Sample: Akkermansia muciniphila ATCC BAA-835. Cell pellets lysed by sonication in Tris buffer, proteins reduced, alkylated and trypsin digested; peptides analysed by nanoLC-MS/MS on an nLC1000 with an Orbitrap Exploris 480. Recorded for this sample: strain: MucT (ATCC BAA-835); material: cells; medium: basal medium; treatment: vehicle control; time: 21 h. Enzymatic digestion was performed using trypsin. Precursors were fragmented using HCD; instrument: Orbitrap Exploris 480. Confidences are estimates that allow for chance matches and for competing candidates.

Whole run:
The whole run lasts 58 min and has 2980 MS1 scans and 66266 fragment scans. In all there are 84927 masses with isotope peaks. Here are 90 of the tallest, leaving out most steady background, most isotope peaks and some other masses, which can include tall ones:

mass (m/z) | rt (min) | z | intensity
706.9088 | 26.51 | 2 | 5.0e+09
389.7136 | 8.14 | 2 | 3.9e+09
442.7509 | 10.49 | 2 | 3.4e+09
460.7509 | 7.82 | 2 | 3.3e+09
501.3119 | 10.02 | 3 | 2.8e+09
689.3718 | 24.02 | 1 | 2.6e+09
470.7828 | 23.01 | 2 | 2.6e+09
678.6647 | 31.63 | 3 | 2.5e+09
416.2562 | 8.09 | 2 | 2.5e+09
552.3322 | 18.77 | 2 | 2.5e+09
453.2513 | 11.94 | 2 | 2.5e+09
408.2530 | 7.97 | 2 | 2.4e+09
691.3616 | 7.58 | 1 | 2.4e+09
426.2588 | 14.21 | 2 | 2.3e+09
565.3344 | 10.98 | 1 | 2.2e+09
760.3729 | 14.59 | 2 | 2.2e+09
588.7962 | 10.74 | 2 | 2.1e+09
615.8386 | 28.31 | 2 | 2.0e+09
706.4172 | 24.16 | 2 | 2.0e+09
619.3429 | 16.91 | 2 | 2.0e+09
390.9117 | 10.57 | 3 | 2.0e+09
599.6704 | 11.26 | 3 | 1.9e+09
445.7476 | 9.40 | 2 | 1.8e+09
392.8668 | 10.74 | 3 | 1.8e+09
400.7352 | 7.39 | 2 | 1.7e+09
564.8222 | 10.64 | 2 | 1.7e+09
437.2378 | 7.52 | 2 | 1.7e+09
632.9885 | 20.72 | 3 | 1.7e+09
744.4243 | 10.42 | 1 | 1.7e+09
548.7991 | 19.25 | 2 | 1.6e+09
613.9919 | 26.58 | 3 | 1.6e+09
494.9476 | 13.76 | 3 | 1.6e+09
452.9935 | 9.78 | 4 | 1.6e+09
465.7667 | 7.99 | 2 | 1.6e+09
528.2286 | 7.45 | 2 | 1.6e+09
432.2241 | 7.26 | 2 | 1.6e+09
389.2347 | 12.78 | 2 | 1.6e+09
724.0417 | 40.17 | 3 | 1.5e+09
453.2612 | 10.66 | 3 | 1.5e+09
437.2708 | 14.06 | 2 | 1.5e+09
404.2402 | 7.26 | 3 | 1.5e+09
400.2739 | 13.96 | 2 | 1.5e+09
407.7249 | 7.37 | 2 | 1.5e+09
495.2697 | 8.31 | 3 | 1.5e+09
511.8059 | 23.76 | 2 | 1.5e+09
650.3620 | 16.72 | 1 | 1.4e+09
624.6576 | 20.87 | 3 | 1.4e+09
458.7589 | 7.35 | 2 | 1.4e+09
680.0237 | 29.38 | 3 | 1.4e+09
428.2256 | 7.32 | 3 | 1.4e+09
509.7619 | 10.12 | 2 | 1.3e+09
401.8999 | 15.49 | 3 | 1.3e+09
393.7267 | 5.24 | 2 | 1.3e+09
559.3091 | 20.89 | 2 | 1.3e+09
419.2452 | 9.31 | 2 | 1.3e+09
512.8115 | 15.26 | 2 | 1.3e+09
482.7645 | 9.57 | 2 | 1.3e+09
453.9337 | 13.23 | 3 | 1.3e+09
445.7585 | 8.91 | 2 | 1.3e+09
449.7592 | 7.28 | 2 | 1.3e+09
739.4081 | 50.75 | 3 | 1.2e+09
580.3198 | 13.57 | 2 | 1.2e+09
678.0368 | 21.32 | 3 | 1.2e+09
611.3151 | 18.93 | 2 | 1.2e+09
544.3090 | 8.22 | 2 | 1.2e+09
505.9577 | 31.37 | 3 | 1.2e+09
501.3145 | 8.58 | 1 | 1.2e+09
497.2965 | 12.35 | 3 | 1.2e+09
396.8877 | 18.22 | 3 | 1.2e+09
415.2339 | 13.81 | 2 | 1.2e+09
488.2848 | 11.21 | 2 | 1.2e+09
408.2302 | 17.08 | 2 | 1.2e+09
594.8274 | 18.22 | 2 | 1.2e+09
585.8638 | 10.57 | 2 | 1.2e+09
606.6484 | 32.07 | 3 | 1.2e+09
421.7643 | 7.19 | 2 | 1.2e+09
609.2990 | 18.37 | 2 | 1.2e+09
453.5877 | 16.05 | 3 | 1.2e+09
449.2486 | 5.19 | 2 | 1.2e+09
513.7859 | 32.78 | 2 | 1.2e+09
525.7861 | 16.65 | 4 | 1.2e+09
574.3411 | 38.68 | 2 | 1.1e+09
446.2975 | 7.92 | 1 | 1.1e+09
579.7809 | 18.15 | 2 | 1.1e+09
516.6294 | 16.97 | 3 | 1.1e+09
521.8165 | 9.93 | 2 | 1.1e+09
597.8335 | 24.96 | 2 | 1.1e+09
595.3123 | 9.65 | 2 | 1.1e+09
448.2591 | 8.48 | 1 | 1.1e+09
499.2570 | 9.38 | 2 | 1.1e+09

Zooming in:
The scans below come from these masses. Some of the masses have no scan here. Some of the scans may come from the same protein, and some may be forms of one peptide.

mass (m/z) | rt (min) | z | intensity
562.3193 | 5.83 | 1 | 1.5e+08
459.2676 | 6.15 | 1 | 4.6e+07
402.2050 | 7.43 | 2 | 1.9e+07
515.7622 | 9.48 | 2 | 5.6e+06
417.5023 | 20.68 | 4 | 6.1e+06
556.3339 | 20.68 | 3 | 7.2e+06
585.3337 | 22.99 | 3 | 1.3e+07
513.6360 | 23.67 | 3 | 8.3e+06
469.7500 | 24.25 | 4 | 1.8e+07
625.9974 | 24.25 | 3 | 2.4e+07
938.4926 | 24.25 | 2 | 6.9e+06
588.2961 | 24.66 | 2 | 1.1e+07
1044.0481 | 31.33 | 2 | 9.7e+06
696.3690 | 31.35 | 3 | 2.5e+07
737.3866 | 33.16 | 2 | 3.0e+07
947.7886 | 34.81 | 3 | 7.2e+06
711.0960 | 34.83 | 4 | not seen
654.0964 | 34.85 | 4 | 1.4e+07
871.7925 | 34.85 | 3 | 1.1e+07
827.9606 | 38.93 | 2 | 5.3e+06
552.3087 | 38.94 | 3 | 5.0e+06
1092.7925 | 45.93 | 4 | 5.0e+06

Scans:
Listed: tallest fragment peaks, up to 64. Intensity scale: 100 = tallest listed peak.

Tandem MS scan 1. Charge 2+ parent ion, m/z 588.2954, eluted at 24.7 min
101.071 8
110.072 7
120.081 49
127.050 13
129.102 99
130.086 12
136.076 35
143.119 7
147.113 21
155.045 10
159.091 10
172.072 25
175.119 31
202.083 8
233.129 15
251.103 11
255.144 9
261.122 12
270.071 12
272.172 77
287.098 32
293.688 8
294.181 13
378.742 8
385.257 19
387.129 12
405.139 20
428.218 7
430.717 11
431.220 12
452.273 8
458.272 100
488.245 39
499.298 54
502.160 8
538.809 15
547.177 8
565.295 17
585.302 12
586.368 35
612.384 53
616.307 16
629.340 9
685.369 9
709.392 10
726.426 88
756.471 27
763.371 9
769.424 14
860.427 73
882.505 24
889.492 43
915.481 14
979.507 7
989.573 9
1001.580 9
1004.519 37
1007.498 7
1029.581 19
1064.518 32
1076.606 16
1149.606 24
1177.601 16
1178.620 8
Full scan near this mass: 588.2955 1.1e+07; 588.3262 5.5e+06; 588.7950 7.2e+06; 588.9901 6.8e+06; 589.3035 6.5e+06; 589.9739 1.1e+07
Assignments: y_1 +R (175.119); y_2 +P (272.172); y_3 +I (385.257); y_4 +N (499.298); y_5 +L (612.384); y_6 +N (726.426); y_7 +Y (889.492); y_8 +D (1004.519); b_2 +GN (172.072); b_3 +D (287.098); y_2-NH3 (255.144); b_2-NH3 (155.045); b_3-NH3 (270.071); b_5-NH3 (547.177); immonium Y (136.076)
Suggested sequence: GNDYNLNIPR
Estimated probability: 99%
Not ruled out: -
Likely co-fragmented peptide: VRFPESSGFGIKPVSR/3 at m/z 588.33, with y_4 (458.272); y_5 (586.368); b_5 (629.340); y_7 (756.471); b_8 (860.427); b_9 (1007.498); b_10 (1064.518); b_11 (1177.601)

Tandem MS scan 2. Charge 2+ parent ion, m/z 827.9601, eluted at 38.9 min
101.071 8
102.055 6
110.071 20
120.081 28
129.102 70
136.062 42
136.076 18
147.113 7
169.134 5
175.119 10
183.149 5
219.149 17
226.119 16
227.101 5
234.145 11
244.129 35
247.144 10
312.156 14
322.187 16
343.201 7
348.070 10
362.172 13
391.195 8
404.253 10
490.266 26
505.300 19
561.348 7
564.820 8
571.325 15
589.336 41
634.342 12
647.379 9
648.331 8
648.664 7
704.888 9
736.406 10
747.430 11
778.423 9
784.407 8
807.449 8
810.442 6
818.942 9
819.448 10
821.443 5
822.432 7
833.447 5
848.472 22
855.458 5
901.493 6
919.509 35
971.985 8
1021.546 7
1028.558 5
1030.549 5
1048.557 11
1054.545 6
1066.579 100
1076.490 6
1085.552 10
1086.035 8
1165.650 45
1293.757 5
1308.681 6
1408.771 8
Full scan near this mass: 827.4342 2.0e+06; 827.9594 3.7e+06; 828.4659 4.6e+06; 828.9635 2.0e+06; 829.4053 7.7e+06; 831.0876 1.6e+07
Assignments: y_1 +K (147.113); y_2 +S (234.145); y_4 +GL (404.253); y_5 +T (505.300); y_6 +E (634.342); y_7 +L (747.430); y_8 +T (848.472); y_9 +A (919.509); y_10 +F (1066.579); y_11 +V (1165.650); y_12 +K (1293.757); y_12++ (647.379); y_13 +D (1408.771); y_13++ (704.888); y_14++ +F (778.423); b_2 +VF (247.144); b_3 +D (362.172); b_4 +K (490.266); b_5 +V (589.336); b_6 +F (736.406); b_7 +A (807.449); b_12 (1308.681); y_1-H2O (129.102); y_9-H2O (901.493); y_10-H2O (1048.557); b_5-H2O (571.325); a_2 (219.149); parent-H2O++ (818.942); parent-NH3++ (819.448); DK internal (244.129); DKV internal (343.201); FDK internal (391.195); immonium E (102.055); immonium F (120.081)
Suggested sequence: VFDKVFATLETGLSK
Estimated probability: 99%
Not ruled out: -

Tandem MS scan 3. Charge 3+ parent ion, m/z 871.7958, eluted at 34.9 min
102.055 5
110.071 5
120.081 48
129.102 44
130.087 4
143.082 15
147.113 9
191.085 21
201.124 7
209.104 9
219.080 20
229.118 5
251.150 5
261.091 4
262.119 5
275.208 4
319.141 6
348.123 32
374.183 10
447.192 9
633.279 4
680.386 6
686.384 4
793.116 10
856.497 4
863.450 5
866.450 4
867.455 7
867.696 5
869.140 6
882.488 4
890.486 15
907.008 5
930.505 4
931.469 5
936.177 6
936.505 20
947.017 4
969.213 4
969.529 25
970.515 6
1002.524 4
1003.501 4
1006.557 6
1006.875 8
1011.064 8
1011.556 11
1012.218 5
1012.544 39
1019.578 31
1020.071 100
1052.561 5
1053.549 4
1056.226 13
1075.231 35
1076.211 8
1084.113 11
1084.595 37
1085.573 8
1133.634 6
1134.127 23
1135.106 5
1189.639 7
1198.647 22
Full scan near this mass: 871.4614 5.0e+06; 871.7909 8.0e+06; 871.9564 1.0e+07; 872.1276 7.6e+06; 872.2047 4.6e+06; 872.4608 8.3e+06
Assignments: y_1 +K (147.113); y_5 (633.279); y_18++ (1019.578); y_20++ +VE (1133.634); b_2 +SM (219.080); b_3 +E (348.123); b_4 +V (447.192); y_1-H2O (129.102); y_1-NH3 (130.087); y_18-NH3++ (1011.064); y_21-NH3++ (1189.639); a_2 (191.085); immonium E (102.055)
Suggested sequence: SMEVEPETLAVLRKVNALNNEEK
Estimated probability: 90%
Not ruled out: -

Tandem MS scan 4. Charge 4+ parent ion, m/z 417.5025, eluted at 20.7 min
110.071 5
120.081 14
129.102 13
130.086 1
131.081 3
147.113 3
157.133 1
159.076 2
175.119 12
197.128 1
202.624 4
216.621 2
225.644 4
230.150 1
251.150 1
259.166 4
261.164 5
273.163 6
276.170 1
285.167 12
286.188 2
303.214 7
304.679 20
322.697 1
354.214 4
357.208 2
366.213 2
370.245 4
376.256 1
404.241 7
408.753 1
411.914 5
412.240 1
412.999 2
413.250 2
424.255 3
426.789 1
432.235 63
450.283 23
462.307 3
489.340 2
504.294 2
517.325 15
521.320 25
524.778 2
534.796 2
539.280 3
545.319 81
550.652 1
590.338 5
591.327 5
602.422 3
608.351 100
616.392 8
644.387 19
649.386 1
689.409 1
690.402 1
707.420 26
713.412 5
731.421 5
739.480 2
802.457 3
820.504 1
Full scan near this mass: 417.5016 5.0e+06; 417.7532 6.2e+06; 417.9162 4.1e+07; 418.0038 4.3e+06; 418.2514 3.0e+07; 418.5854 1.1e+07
Assignments: y_1 +K (147.113); y_3 +TK (376.256); y_4 +L (489.340); y_5 +L (602.422); y_6 +H (739.480); y_7++ +L (426.789); y_8++ +A (462.307); y_12++ (649.386); y_13++ +K (713.412); b_3 +QIK (370.245); y_1-H2O (129.102); y_1-NH3 (130.086); b_4-NH3 (424.255); b_5-NH3 (539.280); b_10-NH3++ (524.778); parent-H2O++++ (412.999); parent-NH3++++ (413.250); immonium H (110.071)
Suggested sequence: QIKADSTALHLLTKK
Estimated probability: 90%
Not ruled out: -
Likely co-fragmented peptide: RQFLVSAFKR/3 at m/z 417.92, with y_1 (175.119); b_2 (285.167); y_2 (303.214); b_3 (432.235); y_3 (450.283); y_4 (521.320); b_4 (545.319); y_5 (608.351); b_5 (644.387); y_6 (707.420); b_6 (731.421); b_7 (802.457); y_7 (820.504)

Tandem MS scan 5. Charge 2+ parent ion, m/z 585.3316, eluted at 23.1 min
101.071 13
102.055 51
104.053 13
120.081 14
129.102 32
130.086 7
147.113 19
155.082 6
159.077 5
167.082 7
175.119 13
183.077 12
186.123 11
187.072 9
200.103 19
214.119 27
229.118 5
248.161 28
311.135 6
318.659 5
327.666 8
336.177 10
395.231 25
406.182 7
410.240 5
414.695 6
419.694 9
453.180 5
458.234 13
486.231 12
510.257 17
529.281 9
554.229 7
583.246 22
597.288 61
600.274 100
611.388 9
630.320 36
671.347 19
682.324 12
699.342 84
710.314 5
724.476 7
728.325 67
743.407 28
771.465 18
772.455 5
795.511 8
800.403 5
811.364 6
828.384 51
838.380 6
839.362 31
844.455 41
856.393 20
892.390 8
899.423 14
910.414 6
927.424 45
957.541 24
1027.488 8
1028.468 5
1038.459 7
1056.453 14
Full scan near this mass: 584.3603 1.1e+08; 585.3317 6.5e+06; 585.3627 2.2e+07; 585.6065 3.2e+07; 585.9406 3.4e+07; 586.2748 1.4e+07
Assignments: y_1 +K (147.113); y_2 +T (248.161); y_5 +HLL (611.388); y_6 +L (724.476); y_7 +A (795.511); b_2 +AD (187.072); y_1-H2O (129.102); y_1-NH3 (130.086); a_2 (159.077)
Suggested sequence: ADSTALHLLTK
Estimated probability: 90%
Not ruled out: -
Likely co-fragmented peptide: KGQGDNVEAQMSDFTK/3 at m/z 585.61, with b_2 (186.123); y_3 (395.231); b_5 (486.231); y_4 (510.257); y_5 (597.288); b_6 (600.274); b_7 (699.342); y_6 (728.325); b_8 (828.384); y_7 (856.393); b_9 (899.423); y_8 (927.424); b_10 (1027.488)

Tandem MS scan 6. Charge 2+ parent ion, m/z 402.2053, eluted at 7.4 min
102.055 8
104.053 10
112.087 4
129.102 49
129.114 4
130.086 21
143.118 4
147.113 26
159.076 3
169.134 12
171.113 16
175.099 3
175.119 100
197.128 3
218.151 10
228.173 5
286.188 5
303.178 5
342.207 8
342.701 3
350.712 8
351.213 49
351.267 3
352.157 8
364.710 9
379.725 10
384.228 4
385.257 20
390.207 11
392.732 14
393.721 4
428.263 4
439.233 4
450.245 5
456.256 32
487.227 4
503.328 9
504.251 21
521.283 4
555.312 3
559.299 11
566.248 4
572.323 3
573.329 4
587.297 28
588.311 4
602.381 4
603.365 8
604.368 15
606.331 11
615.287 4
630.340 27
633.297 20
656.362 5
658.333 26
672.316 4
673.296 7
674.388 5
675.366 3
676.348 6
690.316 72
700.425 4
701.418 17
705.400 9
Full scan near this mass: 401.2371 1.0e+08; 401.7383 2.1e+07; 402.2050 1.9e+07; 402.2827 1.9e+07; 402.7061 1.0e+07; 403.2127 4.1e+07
Assignments: y_1 +R (175.119); y_3 +GA (303.178); y_4 +S (390.207); y_5 +N (504.251); y_6 +E (633.297); y_7 +G (690.316); b_2 +LG (171.113); y_5-NH3 (487.227); y_6-H2O (615.287); y_7-NH3 (673.296); a_2 (143.118); immonium E (102.055); immonium R-NH3 (112.087); immonium R (129.114)
Suggested sequence: LGENSGAR
Estimated probability: 99%
Not ruled out: -

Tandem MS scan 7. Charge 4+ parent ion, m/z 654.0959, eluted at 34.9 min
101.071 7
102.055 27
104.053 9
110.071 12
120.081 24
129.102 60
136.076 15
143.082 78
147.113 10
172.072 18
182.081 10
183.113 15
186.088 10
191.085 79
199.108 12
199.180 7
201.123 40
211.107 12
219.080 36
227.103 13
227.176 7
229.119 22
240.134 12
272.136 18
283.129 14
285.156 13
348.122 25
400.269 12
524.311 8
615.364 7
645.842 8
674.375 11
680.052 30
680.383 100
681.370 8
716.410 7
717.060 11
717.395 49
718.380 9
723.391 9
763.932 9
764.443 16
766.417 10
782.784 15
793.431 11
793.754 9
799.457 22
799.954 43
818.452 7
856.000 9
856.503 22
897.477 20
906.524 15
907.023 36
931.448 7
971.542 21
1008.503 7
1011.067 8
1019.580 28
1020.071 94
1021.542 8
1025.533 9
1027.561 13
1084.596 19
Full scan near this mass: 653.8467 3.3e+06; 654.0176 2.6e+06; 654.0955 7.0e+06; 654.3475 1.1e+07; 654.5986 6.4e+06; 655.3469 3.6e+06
The same neutral mass as scan 3, in a different charge state and at about the same time. Shared peaks include that scan's b_2, b_3, y_1 and y_18++.
Assignments: y_1 +K (147.113); y_8 (931.448); y_13++ (763.932); y_14++ +A (799.457); y_15++ +L (856.000); y_16++ +T (906.524); y_18++ +PE (1019.580); y_18+++ (680.052); b_2 +SM (219.080); b_3 +E (348.122); y_1-H2O (129.102); y_18-NH3++ (1011.067); a_2 (191.085); VNA internal (285.156); immonium E (102.055); immonium M (104.053); y_14++ iso1 (799.954)
Suggested sequence: SMEVEPETLAVLRKVNALNNEEK
Estimated probability: 90%
Not ruled out: -

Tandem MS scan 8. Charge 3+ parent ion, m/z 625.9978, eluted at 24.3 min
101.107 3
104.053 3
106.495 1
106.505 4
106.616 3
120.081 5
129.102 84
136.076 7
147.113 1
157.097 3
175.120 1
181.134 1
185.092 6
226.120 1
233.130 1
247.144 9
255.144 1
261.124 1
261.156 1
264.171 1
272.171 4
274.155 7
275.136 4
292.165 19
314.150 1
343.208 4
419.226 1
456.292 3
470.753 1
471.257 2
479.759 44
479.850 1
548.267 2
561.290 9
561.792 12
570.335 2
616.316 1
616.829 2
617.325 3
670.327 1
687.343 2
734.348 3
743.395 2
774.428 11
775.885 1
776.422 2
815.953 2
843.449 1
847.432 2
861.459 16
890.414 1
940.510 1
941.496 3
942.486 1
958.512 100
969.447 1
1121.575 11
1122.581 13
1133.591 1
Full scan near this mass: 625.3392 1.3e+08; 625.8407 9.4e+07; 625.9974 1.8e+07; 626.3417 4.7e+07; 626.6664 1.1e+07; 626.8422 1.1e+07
Assignments: y_1 +K (147.113); y_2 +N (261.156); y_4 +SA (419.226); y_5 +E (548.267); y_6 +W (734.348); y_7 +I (847.432); y_10 +ASK (1133.591); y_14++ (815.953); b_6 (743.395); y_1-H2O (129.102); y_8-NH3 (958.512); y_8-NH3++ (479.759); immonium K (101.107); immonium M (104.053)
Suggested sequence: MNKQQLASKIWESANK
Estimated probability: 99%
Not ruled out: -
Likely co-fragmented peptide: KYPSFGNLAPR/2 at m/z 625.34, with y_1 (175.120); y_2 (272.171); b_2 (292.165); y_3 (343.208); y_4 (456.292); y_5 (570.335); y_7 (774.428); y_8 (861.459); y_10 (1121.575)

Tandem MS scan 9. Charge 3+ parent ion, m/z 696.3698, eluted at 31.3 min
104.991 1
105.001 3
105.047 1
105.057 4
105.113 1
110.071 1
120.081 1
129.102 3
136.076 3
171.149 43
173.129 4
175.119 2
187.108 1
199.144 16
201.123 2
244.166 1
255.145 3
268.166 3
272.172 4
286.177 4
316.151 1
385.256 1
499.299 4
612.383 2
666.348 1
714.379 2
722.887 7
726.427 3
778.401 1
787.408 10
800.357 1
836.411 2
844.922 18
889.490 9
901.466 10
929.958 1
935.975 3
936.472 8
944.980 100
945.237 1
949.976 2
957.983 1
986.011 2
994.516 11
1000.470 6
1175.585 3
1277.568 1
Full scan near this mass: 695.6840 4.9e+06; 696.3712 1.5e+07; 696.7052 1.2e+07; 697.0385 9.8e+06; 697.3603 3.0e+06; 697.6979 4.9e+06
Relative to scan 1, the neutral mass is about 911.51 Da heavier. Recurring here: that scan's y_1, y_2, y_3, y_4, y_5, y_6 and y_7.
Assignments: y_1 +R (175.119); y_2 +P (272.172); y_3 +I (385.256); y_4 +N (499.299); y_5 +L (612.383); y_6 +N (726.427); y_7 +Y (889.490); y_10 +GND (1175.585); y_11++ +R (666.348); y_12++ +I (722.887); y_13++ +E (787.408); y_14++ +D (844.922); y_15++ +L (901.466); y_16++ +S (944.980); y_17++ +V (994.516); b_2 +VV (199.144); b_3 +S (286.177); y_2-NH3 (255.145); y_12-NH3++ (714.379); y_13-H2O++ (778.401); y_14-NH3++ (836.411); y_16-H2O++ (935.975); y_16-NH3++ (936.472); y_17-NH3++ (986.011); b_3-H2O (268.166); a_2 (171.149); SL-CO internal (173.129); VS internal (187.108); SL internal (201.123); SLD internal (316.151); immonium Y (136.076)
Suggested sequence: VVSLDEIRGNDYNLNIPR
Estimated probability: 99%
Not ruled out: -

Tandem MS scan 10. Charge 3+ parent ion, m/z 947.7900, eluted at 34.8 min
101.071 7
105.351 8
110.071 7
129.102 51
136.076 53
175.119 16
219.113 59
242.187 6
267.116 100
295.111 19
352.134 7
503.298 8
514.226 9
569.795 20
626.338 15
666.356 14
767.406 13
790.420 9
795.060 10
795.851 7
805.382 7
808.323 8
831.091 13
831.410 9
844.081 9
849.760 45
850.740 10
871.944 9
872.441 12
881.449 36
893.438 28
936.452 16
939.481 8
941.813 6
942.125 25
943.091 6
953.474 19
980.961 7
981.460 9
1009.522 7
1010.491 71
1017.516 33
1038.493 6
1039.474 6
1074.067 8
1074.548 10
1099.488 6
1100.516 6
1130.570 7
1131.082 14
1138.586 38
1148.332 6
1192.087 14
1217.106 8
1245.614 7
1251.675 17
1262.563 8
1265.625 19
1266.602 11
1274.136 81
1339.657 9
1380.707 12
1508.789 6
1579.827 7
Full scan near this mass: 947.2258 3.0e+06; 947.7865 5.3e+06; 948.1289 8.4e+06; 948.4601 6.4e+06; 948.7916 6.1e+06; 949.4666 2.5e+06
Assignments: y_1 +R (175.119); y_4 +NLT (503.298); y_5 +Y (666.356); y_6 +T (767.406); y_7 +N (881.449); y_8 +E (1010.491); y_9 +K (1138.586); y_9++ (569.795); y_10 +L (1251.675); y_10++ (626.338); y_11 +E (1380.707); y_12 +Q (1508.789); y_13 +A (1579.827); y_13++ (790.420); y_14++ +Y (871.944); y_15++ +Y (953.474); y_16++ +K (1017.516); y_17++ +I (1074.067); y_18++ +N (1131.082); y_20++ +GD (1217.106); y_21++ +G (1245.614); y_22++ +G (1274.136); y_22+++ (849.760); y_23++ +M (1339.657); y_23+++ (893.438); b_2 +YM (295.111); b_3 +G (352.134); b_8 (808.323); b_10 +KY (1099.488); b_11 +Y (1262.563); b_14++ +AQE (795.851); b_17++ +LKE (980.961); y_22-NH3++ (1265.625); a_2 (267.116); parent-NH3+++ (942.125); IK internal (242.187); immonium Q (101.071); immonium Y (136.076); y_14++ iso1 (872.441); b_17++ iso1 (981.460)
Suggested sequence: YMGGGDNIKYYAQELKENTYNLTR
Estimated probability: 99%
Not ruled out: -

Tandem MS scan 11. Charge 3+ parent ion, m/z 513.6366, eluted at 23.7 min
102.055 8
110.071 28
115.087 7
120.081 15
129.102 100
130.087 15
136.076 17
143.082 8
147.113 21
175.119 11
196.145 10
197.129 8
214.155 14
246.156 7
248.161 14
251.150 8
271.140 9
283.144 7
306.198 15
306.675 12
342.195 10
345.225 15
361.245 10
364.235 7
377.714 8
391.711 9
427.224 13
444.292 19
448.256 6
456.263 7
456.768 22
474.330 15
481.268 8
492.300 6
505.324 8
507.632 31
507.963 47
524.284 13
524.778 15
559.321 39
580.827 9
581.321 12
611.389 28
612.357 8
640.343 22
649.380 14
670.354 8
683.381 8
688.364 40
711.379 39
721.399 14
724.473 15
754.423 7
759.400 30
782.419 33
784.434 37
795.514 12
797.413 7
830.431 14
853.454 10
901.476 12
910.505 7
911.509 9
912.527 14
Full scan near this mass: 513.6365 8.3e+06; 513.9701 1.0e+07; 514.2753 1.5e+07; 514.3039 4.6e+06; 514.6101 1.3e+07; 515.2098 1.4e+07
Relative to scan 4, the neutral mass is about 128.09 Da lighter. Shared peaks include scan 4's y_1. Moved by the same mass, divided by the ion's charge: that scan's y_3 to 248.161 (y_2 here), y_4 to 361.245 (y_3 here), y_5 to 474.330 (y_4 here), y_6 to 611.389 (y_5 here), y_13++ to 649.380 (y_12++ here).
Assignments: y_1 +K (147.113); y_2 +T (248.161); y_3 +L (361.245); y_4 +L (474.330); y_5 +H (611.389); y_5++ (306.198); y_6 +L (724.473); y_7 +A (795.514); y_9++ +ST (492.300); y_12++ +KAD (649.380); y_1-H2O (129.102); y_1-NH3 (130.087); b_8-H2O (797.413); b_9-H2O (910.505); b_10-H2O++ (524.284); b_10-NH3++ (524.778); b_11-H2O++ (580.827); b_11-NH3++ (581.321); a_2 (214.155); parent-H2O+++ (507.632); parent-NH3+++ (507.963); LHL internal (364.235); immonium H (110.071)
Suggested sequence: QIKADSTALHLLTK
Estimated probability: 99%
Not ruled out: -

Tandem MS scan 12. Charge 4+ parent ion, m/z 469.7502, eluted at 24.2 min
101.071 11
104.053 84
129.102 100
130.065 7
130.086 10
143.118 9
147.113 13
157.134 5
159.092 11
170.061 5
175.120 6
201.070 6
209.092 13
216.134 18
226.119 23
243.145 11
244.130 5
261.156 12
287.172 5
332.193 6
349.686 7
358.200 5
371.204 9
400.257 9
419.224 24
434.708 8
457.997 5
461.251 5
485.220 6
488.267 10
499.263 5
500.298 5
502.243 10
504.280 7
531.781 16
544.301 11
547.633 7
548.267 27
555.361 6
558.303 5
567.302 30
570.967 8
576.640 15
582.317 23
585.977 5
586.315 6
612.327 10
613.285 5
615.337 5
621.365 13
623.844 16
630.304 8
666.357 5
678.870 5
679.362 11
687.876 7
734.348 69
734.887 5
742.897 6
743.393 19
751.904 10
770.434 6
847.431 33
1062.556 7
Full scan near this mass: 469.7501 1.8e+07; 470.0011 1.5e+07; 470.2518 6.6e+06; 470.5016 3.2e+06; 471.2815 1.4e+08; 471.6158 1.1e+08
The same neutral mass as scan 8, at another charge and at about the same time. Shared peaks include that scan's b_6, y_1, y_2, y_4, y_5, y_6 and y_7.
Assignments: y_1 +K (147.113); y_2 +N (261.156); y_3 +A (332.193); y_4 +S (419.224); y_5 +E (548.267); y_6 +W (734.348); y_7 +I (847.431); y_8++ +K (488.267); y_9 +S (1062.556); y_9++ (531.781); y_10++ +A (567.302); y_11++ +L (623.844); y_12++ +Q (687.876); y_13++ +Q (751.904); y_14+++ +K (544.301); y_15+++ +N (582.317); b_4 (502.243); b_5 +Q (630.304); b_6 +L (743.393); y_1-H2O (129.102); y_1-NH3 (130.086); y_2-H2O (243.145); y_2-NH3 (244.130); y_10-H2O++ (558.303); y_11-NH3++ (615.337); y_12-H2O++ (678.870); y_12-NH3++ (679.362); y_13-H2O++ (742.897); b_4-NH3 (485.220); SK internal (216.134); ASK internal (287.172); NKQ internal (371.204); LASK internal (400.257); NKQQ internal (499.263); immonium Q (101.071); immonium M (104.053); immonium W (159.092)
Suggested sequence: MNKQQLASKIWESANK
Estimated probability: 99%
Not ruled out: -

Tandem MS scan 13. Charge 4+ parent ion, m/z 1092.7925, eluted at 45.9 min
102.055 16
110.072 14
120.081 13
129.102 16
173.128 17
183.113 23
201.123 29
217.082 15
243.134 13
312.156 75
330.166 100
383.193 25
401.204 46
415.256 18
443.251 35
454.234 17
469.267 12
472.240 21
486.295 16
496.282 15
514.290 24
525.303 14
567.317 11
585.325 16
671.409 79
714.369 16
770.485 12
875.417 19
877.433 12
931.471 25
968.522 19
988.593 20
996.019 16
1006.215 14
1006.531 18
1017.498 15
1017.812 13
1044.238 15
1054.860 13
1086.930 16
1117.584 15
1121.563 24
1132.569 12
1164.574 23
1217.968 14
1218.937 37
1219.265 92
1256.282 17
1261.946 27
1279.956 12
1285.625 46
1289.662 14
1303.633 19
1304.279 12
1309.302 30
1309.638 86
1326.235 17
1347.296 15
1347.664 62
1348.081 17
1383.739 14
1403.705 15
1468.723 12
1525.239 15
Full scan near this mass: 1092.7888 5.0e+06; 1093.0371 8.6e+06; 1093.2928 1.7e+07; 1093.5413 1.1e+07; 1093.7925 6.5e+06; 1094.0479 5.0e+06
Assignments: y_6 (671.409); y_7 +V (770.485); y_9 +AF (988.593); y_17++ (931.471); y_23++ (1303.633); y_25++ +LS (1403.705); y_27++ +NE (1525.239); y_28+++ +L (1054.860); y_30+++ +SL (1121.563); y_31+++ +E (1164.574); y_32+++ +Y (1218.937); y_33+++ +E (1261.946); y_34+++ +A (1285.625); y_35+++ +A (1309.302); b_2 +LS (201.123); b_3 +E (330.166); b_4 +L (443.251); b_5 +A (514.290); b_6 +A (585.325); b_7 +E (714.369); b_8 +Y (877.433); y_1-H2O (129.102); b_2-H2O (183.113); b_3-H2O (312.156); b_5-H2O (496.282); b_6-H2O (567.317); a_2 (173.128); a_4 (415.256); a_5 (486.295); SE internal (217.082); EL internal (243.134); SELA internal (401.204); PKEVA internal (525.303); immonium E (102.055); immonium F (120.081); y_32+++ iso1 (1219.265); y_35+++ iso1 (1309.638)
Suggested sequence: LSELAAEYESLLNELSEEDKDKPFVNDEGDAFVPKEVAK
Estimated probability: 90%
Not ruled out: -

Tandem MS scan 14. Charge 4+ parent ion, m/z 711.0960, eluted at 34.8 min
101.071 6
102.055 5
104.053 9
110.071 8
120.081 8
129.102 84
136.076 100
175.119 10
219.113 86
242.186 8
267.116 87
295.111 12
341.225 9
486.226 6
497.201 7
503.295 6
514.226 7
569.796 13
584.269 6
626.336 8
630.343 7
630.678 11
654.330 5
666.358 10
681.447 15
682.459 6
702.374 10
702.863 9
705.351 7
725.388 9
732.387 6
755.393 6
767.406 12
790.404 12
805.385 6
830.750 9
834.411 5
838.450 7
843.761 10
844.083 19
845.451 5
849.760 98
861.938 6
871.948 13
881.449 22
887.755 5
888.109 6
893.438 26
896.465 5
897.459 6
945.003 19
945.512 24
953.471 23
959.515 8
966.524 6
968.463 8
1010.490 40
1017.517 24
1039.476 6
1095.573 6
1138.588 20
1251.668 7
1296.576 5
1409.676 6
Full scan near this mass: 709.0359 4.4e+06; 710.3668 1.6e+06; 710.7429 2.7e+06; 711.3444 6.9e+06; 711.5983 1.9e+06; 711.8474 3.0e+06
The same neutral mass as scan 10, in a different charge state and at about the same time. Recurring here: that scan's y_10, y_10++, y_13++, y_14++, y_15++, y_16++, y_22+++ and y_23+++.
Assignments: y_1 +R (175.119); y_4 +NLT (503.295); y_5 +Y (666.358); y_6 +T (767.406); y_7 +N (881.449); y_8 +E (1010.490); y_9 +K (1138.588); y_9++ (569.796); y_10 +L (1251.668); y_10++ (626.336); y_13++ +AQE (790.404); y_14++ +Y (871.948); y_15++ +Y (953.471); y_16++ +K (1017.517); y_21+++ (830.750); y_22+++ +G (849.760); y_23+++ +M (893.438); b_2 +YM (295.111); a_2 (267.116); IK internal (242.186); immonium Q (101.071); immonium E (102.055); immonium M (104.053); immonium Y (136.076)
Suggested sequence: YMGGGDNIKYYAQELKENTYNLTR
Estimated probability: 99%
Not ruled out: -

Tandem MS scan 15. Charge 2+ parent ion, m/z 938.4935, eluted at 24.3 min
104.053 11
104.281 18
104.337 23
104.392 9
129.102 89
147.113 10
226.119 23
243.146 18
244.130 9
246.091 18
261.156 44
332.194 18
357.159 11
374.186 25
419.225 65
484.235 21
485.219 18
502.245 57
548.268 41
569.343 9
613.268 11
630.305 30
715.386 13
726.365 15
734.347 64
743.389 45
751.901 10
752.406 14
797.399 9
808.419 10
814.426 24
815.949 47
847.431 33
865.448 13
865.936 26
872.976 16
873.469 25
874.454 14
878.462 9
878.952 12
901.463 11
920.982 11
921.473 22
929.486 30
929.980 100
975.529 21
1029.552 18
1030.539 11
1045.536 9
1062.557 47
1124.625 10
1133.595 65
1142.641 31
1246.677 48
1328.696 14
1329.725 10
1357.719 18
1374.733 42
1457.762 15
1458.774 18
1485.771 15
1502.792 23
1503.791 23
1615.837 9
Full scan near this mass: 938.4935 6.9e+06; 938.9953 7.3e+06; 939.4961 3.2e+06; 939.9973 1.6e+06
The same neutral mass as scan 12, in a different charge state and at about the same time. The peaks in common include scan 12's y_2, y_3, y_4, y_5, y_6, y_7, y_9 and y_13++.
Assignments: y_1 +K (147.113); y_2 +N (261.156); y_3 +A (332.194); y_4 +S (419.225); y_5 +E (548.268); y_6 +W (734.347); y_7 +I (847.431); y_8 +K (975.529); y_9 +S (1062.557); y_10 +A (1133.595); y_11 +L (1246.677); y_12 +Q (1374.733); y_13 +Q (1502.792); y_13++ (751.901); y_14++ +K (815.949); y_15++ +N (872.976); b_2 +MN (246.091); b_3 +K (374.186); b_4 +Q (502.245); b_5 +Q (630.305); b_6 +L (743.389); b_7 +A (814.426); b_8 +S (901.463); b_9 +K (1029.552); b_10 +I (1142.641); b_12 +WE (1457.762); b_14 +SA (1615.837); b_14++ (808.419); b_15++ +N (865.448); y_1-H2O (129.102); y_2-H2O (243.146); y_2-NH3 (244.130); y_9-NH3 (1045.536); y_12-NH3 (1357.719); y_13-NH3 (1485.771); b_3-NH3 (357.159); b_4-H2O (484.235); b_4-NH3 (485.219); b_6-NH3 (726.365); b_7-NH3 (797.399); b_10-H2O (1124.625); parent-H2O++ (929.486); parent-NH3++ (929.980); immonium M (104.053); y_13++ iso1 (752.406); b_12 iso1 (1458.774); y_13 iso1 (1503.791)
Suggested sequence: MNKQQLASKIWESANK
Estimated probability: 99%
Not ruled out: -

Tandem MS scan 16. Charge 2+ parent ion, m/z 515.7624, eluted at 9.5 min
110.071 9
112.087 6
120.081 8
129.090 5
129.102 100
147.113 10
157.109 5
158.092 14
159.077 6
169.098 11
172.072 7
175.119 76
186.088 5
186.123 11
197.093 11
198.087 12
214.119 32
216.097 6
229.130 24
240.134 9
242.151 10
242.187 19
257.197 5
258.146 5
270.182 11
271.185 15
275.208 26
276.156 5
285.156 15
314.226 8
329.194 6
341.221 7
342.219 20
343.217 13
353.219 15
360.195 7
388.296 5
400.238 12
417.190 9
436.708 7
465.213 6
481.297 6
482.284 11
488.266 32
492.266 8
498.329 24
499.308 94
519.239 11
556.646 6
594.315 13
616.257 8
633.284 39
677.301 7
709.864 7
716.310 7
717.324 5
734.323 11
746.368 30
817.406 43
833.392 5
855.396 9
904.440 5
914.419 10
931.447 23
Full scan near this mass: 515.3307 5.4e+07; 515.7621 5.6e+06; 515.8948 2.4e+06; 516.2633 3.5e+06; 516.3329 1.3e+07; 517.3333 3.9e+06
Assignments: y_1 +K (147.113); y_2 +E (276.156); y_4 +NE (519.239); y_5 +N (633.284); y_6 +L (746.368); y_7 +A (817.406); y_8 +N (931.447); b_2 +VN (214.119); b_3 +A (285.156); y_1-H2O (129.102); y_2-H2O (258.146); y_5-NH3 (616.257); y_8-NH3 (914.419); b_2-NH3 (197.093); a_2 (186.123)
Suggested sequence: VNALNNEEK
Estimated probability: 99%
Not ruled out: -

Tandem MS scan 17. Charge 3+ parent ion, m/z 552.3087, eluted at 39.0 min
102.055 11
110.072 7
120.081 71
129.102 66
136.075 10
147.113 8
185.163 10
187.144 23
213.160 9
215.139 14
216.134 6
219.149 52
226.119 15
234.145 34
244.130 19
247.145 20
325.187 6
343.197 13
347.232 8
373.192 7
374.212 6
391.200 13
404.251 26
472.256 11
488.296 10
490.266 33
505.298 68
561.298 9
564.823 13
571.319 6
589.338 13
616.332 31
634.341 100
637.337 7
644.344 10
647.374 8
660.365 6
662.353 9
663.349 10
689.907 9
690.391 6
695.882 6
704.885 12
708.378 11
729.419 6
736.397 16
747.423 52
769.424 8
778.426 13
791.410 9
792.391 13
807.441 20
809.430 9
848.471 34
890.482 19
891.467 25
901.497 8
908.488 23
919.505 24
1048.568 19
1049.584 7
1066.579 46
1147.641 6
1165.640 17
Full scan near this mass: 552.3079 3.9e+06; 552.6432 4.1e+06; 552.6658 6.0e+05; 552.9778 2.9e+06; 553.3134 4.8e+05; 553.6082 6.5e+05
Same neutral mass as scan 2, in a different charge state and at about the same time. Recurring here: that scan's y_7, y_8, y_9, y_10, y_11, y_12++, y_13++ and y_14++.
Assignments: y_1 +K (147.113); y_2 +S (234.145); y_3 +L (347.232); y_4 +G (404.251); y_5 +T (505.298); y_6 +E (634.341); y_7 +L (747.423); y_7++ (374.212); y_8 +T (848.471); y_9 +A (919.505); y_10 +F (1066.579); y_11 +V (1165.640); y_12++ +K (647.374); y_13++ +D (704.885); y_14++ +F (778.426); b_2 +VF (247.145); b_4 +DK (490.266); b_5 +V (589.338); b_6 +F (736.397); b_7 +A (807.441); b_8 +T (908.488); y_1-H2O (129.102); y_2-H2O (216.134); y_6-H2O (616.332); y_7-H2O (729.419); y_9-H2O (901.497); y_10-H2O (1048.568); y_11-H2O (1147.641); y_13-H2O++ (695.882); y_14-H2O++ (769.424); b_4-H2O (472.256); b_5-H2O (571.319); b_8-H2O (890.482); b_8-NH3 (891.467); a_2 (219.149); TL-CO internal (187.144); TL internal (215.139); DK internal (244.130); DKV internal (343.197); FDK internal (391.200); immonium E (102.055); immonium F (120.081)
Suggested sequence: VFDKVFATLETGLSK
Estimated probability: 99%
Not ruled out: -

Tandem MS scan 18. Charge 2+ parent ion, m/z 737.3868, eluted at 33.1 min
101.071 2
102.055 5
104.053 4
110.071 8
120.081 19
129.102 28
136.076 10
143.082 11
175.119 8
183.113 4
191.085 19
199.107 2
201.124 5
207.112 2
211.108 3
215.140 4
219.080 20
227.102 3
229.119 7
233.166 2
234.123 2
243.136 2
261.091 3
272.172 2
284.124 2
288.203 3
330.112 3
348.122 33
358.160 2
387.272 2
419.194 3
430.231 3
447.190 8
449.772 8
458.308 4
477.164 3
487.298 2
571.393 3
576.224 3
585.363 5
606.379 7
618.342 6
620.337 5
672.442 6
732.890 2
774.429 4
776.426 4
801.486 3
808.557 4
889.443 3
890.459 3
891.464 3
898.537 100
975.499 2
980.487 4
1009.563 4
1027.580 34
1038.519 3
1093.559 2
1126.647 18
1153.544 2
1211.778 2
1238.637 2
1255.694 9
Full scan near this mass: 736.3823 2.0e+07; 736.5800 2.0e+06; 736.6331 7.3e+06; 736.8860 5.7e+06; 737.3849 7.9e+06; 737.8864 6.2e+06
Compared with scan 7, this peptide measures about 1139.60 Da lighter. The peaks in common include that scan's b_2 and b_3. Shifted by that mass, divided by the ion's charge: scan 7's y_18++ to 449.772 (y_8++ here).
Assignments: y_1 +R (175.119); y_2 +L (288.203); y_3 +V (387.272); y_4 +A (458.308); y_5 +L (571.393); y_6 +T (672.442); y_7 +E (801.486); y_8 +P (898.537); y_8++ (449.772); y_9 +E (1027.580); y_10 +V (1126.647); y_11 +E (1255.694); b_2 +SM (219.080); b_3 +E (348.122); b_4 +V (447.190); y_9-H2O (1009.563); b_3-H2O (330.112); a_2 (191.085); a_4 (419.194); EP-CO internal (199.107); EV-CO internal (201.124); EV-H2O internal (211.108); TL internal (215.140); EP internal (227.102); EV internal (229.119); ME internal (261.091); EVE internal (358.160); immonium E (102.055); immonium M (104.053)
Suggested sequence: SMEVEPETLAVLR
Estimated probability: 99%
Not ruled out: -
Likely co-fragmented peptide: KTLEIPADAKGNQFYLDFDGVMSRPK/4 at m/z 735.88, with y_4 (487.298); b_5 (585.363); y_5 (618.342); y_7 (774.429)

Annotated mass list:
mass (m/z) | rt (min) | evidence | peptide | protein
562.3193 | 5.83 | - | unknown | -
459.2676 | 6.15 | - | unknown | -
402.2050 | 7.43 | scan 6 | LGENSGAR | site-specific DNA-methyltransferase (adenine-specific) (B2UNL2)
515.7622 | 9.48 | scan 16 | VNALNNEEK | site-specific DNA-methyltransferase (adenine-specific) (B2UNL2)
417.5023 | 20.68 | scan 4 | QIKADSTALHLLTKK | site-specific DNA-methyltransferase (adenine-specific) (B2UNL2)
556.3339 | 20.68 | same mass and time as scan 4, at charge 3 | QIKADSTALHLLTKK | site-specific DNA-methyltransferase (adenine-specific) (B2UNL2)
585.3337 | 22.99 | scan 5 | ADSTALHLLTK | site-specific DNA-methyltransferase (adenine-specific) (B2UNL2)
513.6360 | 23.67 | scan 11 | QIKADSTALHLLTK | site-specific DNA-methyltransferase (adenine-specific) (B2UNL2)
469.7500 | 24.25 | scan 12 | MNKQQLASKIWESANK | site-specific DNA-methyltransferase (adenine-specific) (B2UNL2)
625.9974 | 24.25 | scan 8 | MNKQQLASKIWESANK | site-specific DNA-methyltransferase (adenine-specific) (B2UNL2)
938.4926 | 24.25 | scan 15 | MNKQQLASKIWESANK | site-specific DNA-methyltransferase (adenine-specific) (B2UNL2)
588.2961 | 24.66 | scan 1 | GNDYNLNIPR | site-specific DNA-methyltransferase (adenine-specific) (B2UNL2)
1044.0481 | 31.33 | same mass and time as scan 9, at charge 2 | VVSLDEIRGNDYNLNIPR | site-specific DNA-methyltransferase (adenine-specific) (B2UNL2)
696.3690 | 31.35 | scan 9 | VVSLDEIRGNDYNLNIPR | site-specific DNA-methyltransferase (adenine-specific) (B2UNL2)
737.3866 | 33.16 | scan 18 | SMEVEPETLAVLR | site-specific DNA-methyltransferase (adenine-specific) (B2UNL2)
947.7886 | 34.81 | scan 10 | YMGGGDNIKYYAQELKENTYNLTR | site-specific DNA-methyltransferase (adenine-specific) (B2UNL2)
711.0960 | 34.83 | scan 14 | YMGGGDNIKYYAQELKENTYNLTR | site-specific DNA-methyltransferase (adenine-specific) (B2UNL2)
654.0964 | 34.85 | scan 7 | SMEVEPETLAVLRKVNALNNEEK | site-specific DNA-methyltransferase (adenine-specific) (B2UNL2)
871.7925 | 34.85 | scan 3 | SMEVEPETLAVLRKVNALNNEEK | site-specific DNA-methyltransferase (adenine-specific) (B2UNL2)
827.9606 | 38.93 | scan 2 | VFDKVFATLETGLSK | site-specific DNA-methyltransferase (adenine-specific) (B2UNL2)
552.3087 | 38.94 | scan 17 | VFDKVFATLETGLSK | site-specific DNA-methyltransferase (adenine-specific) (B2UNL2)
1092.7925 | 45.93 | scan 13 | LSELAAEYESLLNELSEEDKDKPFVNDEGDAFVPKEVAK | site-specific DNA-methyltransferase (adenine-specific) (B2UNL2)

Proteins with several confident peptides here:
- Scans 1, 2, 3, 4, 5, 6, 7, 8, 9, 10, 11, 12, 13, 14, 15, 16, 17 and 18: 13 peptides of site-specific DNA-methyltransferase (adenine-specific) (Amuc_1915, B2UNL2). These scans cover residues 1-16, 118-140, 234-257, 453-470, 674-712, 716-738 and 743-757 of its 853 residues.